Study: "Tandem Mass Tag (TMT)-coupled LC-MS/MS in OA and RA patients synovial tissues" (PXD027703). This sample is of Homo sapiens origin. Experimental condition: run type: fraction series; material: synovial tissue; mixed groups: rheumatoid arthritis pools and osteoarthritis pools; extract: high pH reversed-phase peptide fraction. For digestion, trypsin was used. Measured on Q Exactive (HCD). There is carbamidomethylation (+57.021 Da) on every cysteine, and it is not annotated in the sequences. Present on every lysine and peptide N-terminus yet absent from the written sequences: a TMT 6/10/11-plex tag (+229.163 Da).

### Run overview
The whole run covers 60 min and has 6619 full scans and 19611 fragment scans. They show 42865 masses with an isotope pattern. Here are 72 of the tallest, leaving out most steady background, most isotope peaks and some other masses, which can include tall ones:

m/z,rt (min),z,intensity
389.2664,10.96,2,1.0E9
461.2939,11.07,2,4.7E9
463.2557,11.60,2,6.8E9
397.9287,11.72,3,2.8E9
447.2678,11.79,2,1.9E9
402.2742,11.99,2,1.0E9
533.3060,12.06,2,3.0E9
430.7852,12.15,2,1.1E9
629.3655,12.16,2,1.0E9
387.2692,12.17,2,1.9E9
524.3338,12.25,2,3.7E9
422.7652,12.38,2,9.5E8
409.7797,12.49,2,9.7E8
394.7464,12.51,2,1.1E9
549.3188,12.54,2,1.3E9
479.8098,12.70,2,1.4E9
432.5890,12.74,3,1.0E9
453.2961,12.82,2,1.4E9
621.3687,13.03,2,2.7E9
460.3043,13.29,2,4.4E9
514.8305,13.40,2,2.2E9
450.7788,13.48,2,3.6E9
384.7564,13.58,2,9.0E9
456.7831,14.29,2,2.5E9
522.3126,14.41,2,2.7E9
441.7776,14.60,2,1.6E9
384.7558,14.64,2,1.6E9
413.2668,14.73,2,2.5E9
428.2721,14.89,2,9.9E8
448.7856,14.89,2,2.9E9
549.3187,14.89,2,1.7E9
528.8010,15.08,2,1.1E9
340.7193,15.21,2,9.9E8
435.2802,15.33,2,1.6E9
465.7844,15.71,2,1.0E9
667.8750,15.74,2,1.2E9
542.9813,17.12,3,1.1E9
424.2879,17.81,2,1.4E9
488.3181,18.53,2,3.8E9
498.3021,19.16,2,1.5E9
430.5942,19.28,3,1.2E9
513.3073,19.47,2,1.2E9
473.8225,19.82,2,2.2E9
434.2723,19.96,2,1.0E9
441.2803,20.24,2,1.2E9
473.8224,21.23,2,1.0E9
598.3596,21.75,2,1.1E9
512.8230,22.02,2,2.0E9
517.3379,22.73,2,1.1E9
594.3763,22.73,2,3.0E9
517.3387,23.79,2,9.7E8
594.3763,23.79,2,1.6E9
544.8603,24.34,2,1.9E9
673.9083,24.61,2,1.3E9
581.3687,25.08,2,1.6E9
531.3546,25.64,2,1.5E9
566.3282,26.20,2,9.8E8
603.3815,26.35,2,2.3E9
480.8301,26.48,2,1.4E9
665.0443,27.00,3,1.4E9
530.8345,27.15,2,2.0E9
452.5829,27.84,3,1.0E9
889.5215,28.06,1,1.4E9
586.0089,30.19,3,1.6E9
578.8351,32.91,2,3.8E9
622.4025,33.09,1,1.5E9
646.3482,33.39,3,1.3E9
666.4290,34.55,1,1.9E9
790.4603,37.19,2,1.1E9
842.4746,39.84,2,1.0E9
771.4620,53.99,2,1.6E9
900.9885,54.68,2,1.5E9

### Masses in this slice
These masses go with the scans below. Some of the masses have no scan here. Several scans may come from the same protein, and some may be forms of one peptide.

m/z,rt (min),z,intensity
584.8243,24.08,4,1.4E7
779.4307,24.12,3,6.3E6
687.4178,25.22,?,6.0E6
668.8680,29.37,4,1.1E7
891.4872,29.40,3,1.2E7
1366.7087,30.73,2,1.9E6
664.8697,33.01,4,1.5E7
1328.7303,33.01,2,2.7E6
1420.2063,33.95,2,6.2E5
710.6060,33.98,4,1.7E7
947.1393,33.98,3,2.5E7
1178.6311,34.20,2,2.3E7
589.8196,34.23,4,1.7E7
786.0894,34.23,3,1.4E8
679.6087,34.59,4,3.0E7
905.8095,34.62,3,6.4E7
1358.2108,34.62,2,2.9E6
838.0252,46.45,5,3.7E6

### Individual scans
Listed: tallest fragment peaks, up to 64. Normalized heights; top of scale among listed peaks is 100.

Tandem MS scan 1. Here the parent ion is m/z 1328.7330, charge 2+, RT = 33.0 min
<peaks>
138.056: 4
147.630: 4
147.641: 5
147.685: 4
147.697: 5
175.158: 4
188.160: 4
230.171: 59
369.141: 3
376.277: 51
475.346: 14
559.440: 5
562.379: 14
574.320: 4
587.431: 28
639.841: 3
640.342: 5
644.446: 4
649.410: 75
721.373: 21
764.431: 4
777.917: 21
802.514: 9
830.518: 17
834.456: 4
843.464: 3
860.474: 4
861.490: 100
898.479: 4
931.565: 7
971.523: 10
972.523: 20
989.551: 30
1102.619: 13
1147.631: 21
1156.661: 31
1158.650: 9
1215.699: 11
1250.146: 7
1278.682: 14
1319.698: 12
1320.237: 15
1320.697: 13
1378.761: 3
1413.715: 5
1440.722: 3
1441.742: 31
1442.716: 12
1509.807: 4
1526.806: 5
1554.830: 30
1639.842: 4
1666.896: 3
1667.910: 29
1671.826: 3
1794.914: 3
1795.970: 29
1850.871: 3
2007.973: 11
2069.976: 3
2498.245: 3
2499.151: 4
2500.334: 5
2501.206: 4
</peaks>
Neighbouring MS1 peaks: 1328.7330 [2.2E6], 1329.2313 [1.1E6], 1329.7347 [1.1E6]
Peptide: KGGETSEMYLIQPDSSVK
Reliability: 99%
Protein: Fibrinogen beta chain (FGB, P02675)
Peaks accounted for:
ion	m/z
y1	376.277
y2	475.346
y3	562.379
y4	649.410
y5	764.431
y6	861.490
y7	989.551
y8	1102.619
y9	1215.699
y10	1378.761
y11	1509.807
b1	587.431
b2	644.446
b4	830.518
b5	931.565
b7	1147.631
b8	1278.682
b9	1441.742
b9^2	721.373
b10	1554.830
b10^2	777.917
b11	1667.910
b11^2	834.456
b12	1795.970
b12^2	898.479
y7-H2O	971.523
y7-NH3	972.523
a1	559.440
tag ion	230.171

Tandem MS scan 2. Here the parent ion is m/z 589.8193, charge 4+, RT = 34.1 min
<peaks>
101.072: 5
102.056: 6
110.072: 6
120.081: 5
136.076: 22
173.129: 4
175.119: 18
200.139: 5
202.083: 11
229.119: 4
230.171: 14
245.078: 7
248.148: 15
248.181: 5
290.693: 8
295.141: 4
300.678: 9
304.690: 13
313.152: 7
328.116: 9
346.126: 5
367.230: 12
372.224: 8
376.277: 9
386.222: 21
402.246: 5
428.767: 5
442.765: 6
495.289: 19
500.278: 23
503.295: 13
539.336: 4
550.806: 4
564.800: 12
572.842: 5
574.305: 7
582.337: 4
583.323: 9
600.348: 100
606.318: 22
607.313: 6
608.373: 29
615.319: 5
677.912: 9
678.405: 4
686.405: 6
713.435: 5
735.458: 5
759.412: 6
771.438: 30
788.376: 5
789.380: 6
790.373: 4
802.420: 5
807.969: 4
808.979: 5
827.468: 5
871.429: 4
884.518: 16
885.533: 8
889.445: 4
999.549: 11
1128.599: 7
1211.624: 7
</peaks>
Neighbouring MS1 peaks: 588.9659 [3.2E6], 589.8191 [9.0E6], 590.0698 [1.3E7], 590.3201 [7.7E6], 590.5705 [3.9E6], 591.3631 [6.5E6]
Peptide: HQLYIDETVNSNIPTNLR
Reliability: 99%
Protein: Fibrinogen beta chain (FGB, P02675)
Peaks accounted for:
ion	m/z
y1	175.119
y3	402.246
y4	503.295
y5	600.348
y5^2	300.678
y6	713.435
y7	827.468
b1	367.230
b2	495.289
b2^2	248.148
b3	608.373
b3^2	304.690
b4	771.438
b4^2	386.222
b5	884.518
b5^2	442.765
b6	999.549
b6^2	500.278
b7	1128.599
b7^2	564.800
b8^2	615.319
y5-H2O	582.337
y5-NH3	583.323
b8-H2O	1211.624
b8-H2O^2	606.318
int(NS)	202.083
int(ID)	229.119
int(DE)	245.078
int(PTN-H2O)	295.141
int(PTN)	313.152
int(DET-H2O)	328.116
int(DET)	346.126
imm. Q	101.072
imm. E	102.056
imm. H	110.072
imm. Y	136.076
tag ion	230.171

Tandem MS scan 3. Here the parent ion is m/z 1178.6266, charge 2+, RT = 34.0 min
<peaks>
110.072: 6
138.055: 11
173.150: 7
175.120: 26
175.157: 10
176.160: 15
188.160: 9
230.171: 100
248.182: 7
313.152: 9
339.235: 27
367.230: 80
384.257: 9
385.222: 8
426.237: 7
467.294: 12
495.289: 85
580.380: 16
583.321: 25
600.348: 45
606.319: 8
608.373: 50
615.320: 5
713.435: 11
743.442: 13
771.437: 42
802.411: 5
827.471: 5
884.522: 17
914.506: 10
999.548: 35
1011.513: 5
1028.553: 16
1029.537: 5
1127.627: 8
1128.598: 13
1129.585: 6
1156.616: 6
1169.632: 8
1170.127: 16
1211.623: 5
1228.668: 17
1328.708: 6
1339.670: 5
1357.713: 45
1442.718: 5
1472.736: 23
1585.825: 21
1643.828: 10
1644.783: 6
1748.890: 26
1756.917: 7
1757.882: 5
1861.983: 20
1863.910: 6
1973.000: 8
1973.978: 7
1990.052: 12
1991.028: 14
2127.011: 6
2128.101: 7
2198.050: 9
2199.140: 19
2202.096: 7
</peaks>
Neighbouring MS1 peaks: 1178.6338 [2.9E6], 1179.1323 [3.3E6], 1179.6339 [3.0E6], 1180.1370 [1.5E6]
The same neutral mass as scan 2, in a different charge state and at about the same time. Recurring here: that scan's b4, b5, b6, b7, y1, y5, y6 and y7.
Peptide: HQLYIDETVNSNIPTNLR
Reliability: 99%
Protein: Fibrinogen beta chain (FGB, P02675)
Peaks accounted for:
ion	m/z
y1	175.120
y5	600.348
y6	713.435
y7	827.471
y8	914.506
y9	1028.553
y10	1127.627
y11	1228.668
y12	1357.713
y13	1472.736
y14	1585.825
y15	1748.890
y16	1861.983
b1	367.230
b2	495.289
b3	608.373
b4	771.437
b5	884.522
b6	999.548
b7	1128.598
b9	1328.708
b12	1643.828
b13	1756.917
y3-NH3	385.222
y5-NH3	583.321
y11-NH3^2	606.319
y17-NH3	1973.000
b8-H2O	1211.623
a1	339.235
a2	467.294
a3	580.380
a4	743.442
parent-H2O^2	1169.632
parent-NH3^2	1170.127
int(PTN)	313.152
int(NIPT)	426.237
imm. H	110.072
tag ion	230.171

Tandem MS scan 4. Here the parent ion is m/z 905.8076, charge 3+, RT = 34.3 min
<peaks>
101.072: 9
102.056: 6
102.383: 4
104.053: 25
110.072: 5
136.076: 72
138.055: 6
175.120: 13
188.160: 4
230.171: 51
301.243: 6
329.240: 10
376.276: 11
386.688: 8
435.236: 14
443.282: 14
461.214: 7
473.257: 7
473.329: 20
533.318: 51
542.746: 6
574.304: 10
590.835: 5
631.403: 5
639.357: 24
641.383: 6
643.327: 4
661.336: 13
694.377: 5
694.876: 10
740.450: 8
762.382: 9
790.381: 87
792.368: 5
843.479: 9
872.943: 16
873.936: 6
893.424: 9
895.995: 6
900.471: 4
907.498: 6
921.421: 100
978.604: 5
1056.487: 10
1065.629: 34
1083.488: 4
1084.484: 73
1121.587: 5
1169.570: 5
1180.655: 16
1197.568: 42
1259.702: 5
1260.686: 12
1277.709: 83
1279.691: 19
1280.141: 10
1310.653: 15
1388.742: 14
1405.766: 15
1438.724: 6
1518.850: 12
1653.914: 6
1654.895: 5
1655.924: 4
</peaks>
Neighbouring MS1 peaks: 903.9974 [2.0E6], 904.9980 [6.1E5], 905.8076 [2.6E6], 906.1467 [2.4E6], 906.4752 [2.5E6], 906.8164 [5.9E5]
Peptide: GGETSEMYLIQPDSSVKPYR
Reliability: 99%
Protein: Fibrinogen beta chain (FGB, P02675)
Peaks accounted for:
ion	m/z
y1	175.120
y3	435.236
y6	978.604
y7	1065.629
y7^2	533.318
y8	1180.655
y8^2	590.835
y9	1277.709
y9^2	639.357
y10	1405.766
y11	1518.850
b3	473.257
b4	574.304
b5	661.336
b6	790.381
b7	921.421
b8	1084.484
b9	1197.568
b10	1310.653
b11	1438.724
y9-H2O	1259.702
y9-NH3	1260.686
y10-NH3	1388.742
y10-H2O^2	694.377
y10-NH3^2	694.876
b5-H2O	643.327
a6	762.382
a7	893.424
a8	1056.487
a9	1169.570
int(SSVK)	631.403
int(PDSSVK)	843.479
imm. Q	101.072
imm. E	102.056
imm. M	104.053
imm. Y	136.076
tag ion	230.171

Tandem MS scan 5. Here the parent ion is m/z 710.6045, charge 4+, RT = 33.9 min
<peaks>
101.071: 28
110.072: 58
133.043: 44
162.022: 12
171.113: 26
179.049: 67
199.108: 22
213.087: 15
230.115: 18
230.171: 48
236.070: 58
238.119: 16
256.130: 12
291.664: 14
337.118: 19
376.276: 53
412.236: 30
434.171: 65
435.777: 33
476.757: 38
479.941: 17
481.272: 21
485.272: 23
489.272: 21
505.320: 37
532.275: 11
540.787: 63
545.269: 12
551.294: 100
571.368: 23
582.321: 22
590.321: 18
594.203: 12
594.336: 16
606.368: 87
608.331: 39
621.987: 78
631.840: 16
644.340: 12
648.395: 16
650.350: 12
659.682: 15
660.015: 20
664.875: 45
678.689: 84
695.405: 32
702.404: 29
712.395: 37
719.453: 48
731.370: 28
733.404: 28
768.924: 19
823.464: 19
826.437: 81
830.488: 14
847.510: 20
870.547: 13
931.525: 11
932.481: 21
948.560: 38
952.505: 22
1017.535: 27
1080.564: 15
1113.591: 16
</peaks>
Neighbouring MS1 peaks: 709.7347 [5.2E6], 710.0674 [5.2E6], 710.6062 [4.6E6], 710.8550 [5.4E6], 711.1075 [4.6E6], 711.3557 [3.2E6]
Peptide: KAPDAGGCLHADPDLGVLCPTGC
Reliability: 99%
Protein: Fibrinogen beta chain (FGB, P02675)
Peaks accounted for:
ion	m/z
y1	179.049
y2	236.070
y3	337.118
y4	434.171
y5	594.203
b4	870.547
b4^2	435.777
b8^2	608.331
b9^2	664.875
b10^2	733.404
b10^3	489.272
b11^2	768.924
b12^2	826.437
b12^3	551.294
b14^2	932.481
b14^3	621.987
b15^3	659.682
b16^2	1017.535
b16^3	678.689
int(LG)	171.113
int(PT)	199.108
int(PD)	213.087
int(PTG-H2O)	238.119
int(PTG)	256.130
imm. H	110.072
imm. C(cam)	133.043
tag ion	230.171
b15^3 iso1	660.015

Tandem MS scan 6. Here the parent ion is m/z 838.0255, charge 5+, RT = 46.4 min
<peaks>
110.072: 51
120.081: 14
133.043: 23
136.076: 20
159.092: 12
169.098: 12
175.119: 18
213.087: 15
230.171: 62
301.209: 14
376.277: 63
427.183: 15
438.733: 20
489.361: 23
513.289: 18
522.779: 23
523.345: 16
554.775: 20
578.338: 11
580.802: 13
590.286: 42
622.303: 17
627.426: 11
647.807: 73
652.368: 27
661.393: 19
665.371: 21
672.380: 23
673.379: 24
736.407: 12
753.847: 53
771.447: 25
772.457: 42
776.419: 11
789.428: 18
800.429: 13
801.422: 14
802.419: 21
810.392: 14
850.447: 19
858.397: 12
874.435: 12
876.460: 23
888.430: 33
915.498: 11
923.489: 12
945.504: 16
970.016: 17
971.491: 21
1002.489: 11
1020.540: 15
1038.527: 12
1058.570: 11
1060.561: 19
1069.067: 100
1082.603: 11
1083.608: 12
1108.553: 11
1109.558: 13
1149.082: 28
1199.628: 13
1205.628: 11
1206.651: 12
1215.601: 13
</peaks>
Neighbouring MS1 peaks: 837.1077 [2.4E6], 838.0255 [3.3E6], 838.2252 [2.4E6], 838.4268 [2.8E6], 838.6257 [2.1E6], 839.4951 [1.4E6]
Peptide: APDAGGCLHADPDLGVLCPTGCQLQEALLQQERPIR with an M+1 precursor
Reliability: 90%
Protein: Fibrinogen beta chain (FGB, P02675)
Peaks accounted for:
ion	m/z
y1	175.119
y16^2	970.016
y17^2	1020.540
y18^2	1069.067
y19^2	1149.082
y20^2	1205.628
b1	301.209
b3	513.289
b7	858.397
b8	971.491
b9	1108.553
b9^2	554.775
b11^2	647.807
b13^2	753.847
b14^2	810.392
b16^2	888.430
y4-H2O	523.345
y18-NH3^2	1060.561
int(PD)	213.087
imm. H	110.072
imm. C(cam)	133.043
tag ion	230.171
b9 iso1	1109.558

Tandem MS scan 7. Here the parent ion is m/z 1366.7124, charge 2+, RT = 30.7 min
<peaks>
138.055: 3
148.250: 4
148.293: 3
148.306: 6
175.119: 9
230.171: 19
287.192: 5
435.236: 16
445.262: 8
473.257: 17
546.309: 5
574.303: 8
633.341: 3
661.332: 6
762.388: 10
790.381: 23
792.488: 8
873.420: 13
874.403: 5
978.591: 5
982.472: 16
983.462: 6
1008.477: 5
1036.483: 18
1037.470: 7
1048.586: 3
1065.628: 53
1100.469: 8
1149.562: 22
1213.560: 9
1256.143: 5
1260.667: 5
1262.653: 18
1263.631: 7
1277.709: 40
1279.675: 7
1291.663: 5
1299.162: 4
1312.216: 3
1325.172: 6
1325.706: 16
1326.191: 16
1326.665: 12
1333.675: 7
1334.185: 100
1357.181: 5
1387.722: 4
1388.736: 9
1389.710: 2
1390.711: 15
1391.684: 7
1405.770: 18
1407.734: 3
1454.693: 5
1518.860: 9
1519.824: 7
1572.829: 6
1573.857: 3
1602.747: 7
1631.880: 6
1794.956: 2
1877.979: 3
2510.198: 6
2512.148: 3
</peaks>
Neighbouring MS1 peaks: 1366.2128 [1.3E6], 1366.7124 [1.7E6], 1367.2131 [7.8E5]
Peptide: GGETSEM(+15.99)YLIQPDSSVKPYR with an M+1 precursor
Reliability: 99%
Protein: Fibrinogen beta chain (FGB, P02675)
Peaks accounted for:
ion	m/z
y1	175.119
y3	435.236
y4	792.488
y6	978.591
y7	1065.628
y9	1277.709
y10	1405.770
y11	1518.860
b1	287.192
b3	473.257
b4	574.303
b5	661.332
b6	790.381
b8	1100.469
b9	1213.560
b10	1326.665
b11	1454.693
y7-NH3	1048.586
y9-NH3	1260.667
y10-NH3	1388.736
b7-CH4SO	873.420
b8-CH4SO	1036.483
b9-CH4SO	1149.562
b10-CH4SO	1262.653
b11-CH4SO	1390.711
a3	445.262
a4	546.309
a5	633.341
a6	762.388
parent-H2O^2	1357.181
tag ion	230.171

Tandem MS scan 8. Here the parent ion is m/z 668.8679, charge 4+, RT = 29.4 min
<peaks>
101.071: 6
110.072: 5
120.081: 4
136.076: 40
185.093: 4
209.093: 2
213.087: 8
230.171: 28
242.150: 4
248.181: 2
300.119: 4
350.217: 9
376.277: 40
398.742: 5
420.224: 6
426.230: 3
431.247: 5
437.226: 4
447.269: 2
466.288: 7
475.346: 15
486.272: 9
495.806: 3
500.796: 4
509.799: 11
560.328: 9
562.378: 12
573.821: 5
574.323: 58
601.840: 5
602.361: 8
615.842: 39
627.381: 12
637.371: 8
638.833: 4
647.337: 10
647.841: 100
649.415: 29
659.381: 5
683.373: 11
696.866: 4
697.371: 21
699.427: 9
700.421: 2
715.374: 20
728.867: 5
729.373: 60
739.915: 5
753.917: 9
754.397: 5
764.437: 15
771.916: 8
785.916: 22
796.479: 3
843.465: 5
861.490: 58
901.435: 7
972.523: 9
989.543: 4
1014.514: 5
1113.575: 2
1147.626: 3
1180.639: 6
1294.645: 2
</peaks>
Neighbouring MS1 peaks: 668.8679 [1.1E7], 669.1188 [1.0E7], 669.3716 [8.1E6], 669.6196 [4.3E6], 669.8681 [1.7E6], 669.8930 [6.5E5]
Compared with scan 1, this peptide measures about 15.99 Da heavier. The peaks in common include that scan's y1, y2, y3, y4, y5, y6 and y7. Shifted by that mass, divided by the ion's charge: scan 1's b9^2 to 729.373, b10^2 to 785.916.
Peptide: KGGETSEM(+15.99)YLIQPDSSVK
Reliability: 99%
Protein: Fibrinogen beta chain (FGB, P02675)
Peaks accounted for:
ion	m/z
y1	376.277
y2	475.346
y3	562.378
y4	649.415
y5	764.437
y6	861.490
y6^2	431.247
y7	989.543
b5^2	466.288
b6^2	509.799
b7^2	574.323
b8^2	647.841
b9^2	729.373
b10^2	785.916
y7-NH3	972.523
y7-H2O^2	486.272
b6-H2O^2	500.796
b8-H2O^2	638.833
int(PD-CO)	185.093
int(PD)	213.087
int(IQ)	242.150
int(PDS)	300.119
imm. Q	101.071
imm. Y	136.076
tag ion	230.171

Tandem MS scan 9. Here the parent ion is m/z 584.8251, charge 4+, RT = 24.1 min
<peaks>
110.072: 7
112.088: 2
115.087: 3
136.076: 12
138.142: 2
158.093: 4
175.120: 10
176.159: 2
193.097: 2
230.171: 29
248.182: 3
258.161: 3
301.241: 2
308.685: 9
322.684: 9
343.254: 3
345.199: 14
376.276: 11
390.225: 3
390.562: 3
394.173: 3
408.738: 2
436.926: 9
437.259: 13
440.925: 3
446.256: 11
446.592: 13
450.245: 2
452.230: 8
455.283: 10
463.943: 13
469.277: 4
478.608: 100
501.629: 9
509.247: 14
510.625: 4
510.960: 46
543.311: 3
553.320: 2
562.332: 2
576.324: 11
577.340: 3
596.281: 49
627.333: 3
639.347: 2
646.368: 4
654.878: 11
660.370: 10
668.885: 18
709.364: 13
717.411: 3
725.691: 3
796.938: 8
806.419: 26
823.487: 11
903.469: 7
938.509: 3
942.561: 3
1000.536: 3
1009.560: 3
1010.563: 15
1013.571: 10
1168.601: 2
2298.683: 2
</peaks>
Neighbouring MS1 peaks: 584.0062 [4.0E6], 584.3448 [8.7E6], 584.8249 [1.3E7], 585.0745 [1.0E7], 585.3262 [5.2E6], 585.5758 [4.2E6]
Peptide: REEAPSLRPAPPPISGGGYR
Reliability: 99%
Protein: Fibrinogen beta chain (FGB, P02675)
Peaks accounted for:
ion	m/z
y1	175.120
y4	452.230
y5	509.247
y6	596.281
y7	709.364
y8	806.419
y9	903.469
y10	1000.536
y12	1168.601
b2^2	258.161
b3^2	322.684
b6^2	450.245
b8^3	390.225
b10^2	668.885
b10^3	446.256
b11^2	717.411
b11^3	478.608
b12^3	510.960
b13^3	543.311
y1-NH3	158.093
b3-NH3	627.333
b8-NH3^2	576.324
b10-NH3^2	660.370
imm. R-NH3	112.088
imm. Y	136.076
tag ion	230.171
b8^3 iso1	390.562
b10^3 iso1	446.592

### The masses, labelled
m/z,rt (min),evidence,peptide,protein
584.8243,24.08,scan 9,REEAPSLRPAPPPISGGGYR,FGB
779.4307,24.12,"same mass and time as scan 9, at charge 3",REEAPSLRPAPPPISGGGYR,FGB
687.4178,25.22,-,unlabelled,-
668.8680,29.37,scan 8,KGGETSEM(+15.99)YLIQPDSSVK,FGB
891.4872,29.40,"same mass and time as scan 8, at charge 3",KGGETSEM(+15.99)YLIQPDSSVK,FGB
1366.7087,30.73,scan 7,GGETSEM(+15.99)YLIQPDSSVKPYR with an M+1 precursor,FGB
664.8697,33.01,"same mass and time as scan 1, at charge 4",KGGETSEMYLIQPDSSVK,FGB
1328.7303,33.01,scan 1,KGGETSEMYLIQPDSSVK,FGB
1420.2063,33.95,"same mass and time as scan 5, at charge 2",KAPDAGGCLHADPDLGVLCPTGC,FGB
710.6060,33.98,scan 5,KAPDAGGCLHADPDLGVLCPTGC,FGB
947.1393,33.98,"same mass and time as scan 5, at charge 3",KAPDAGGCLHADPDLGVLCPTGC,FGB
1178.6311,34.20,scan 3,HQLYIDETVNSNIPTNLR,FGB
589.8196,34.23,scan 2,HQLYIDETVNSNIPTNLR,FGB
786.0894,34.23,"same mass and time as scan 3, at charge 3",HQLYIDETVNSNIPTNLR,FGB
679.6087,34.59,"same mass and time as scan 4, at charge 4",GGETSEMYLIQPDSSVKPYR,FGB
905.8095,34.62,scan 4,GGETSEMYLIQPDSSVKPYR,FGB
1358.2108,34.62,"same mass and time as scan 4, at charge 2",GGETSEMYLIQPDSSVKPYR,FGB
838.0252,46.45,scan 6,APDAGGCLHADPDLGVLCPTGCQLQEALLQQERPIR with an M+1 precursor,FGB

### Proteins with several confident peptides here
- Scans 1, 2, 3, 4, 5, 6, 7, 8 and 9: 6 peptides of Fibrinogen beta chain (FGB, P02675). These scans cover residues 53-72, 88-124, 179-196 and 247-267 of its 491 residues.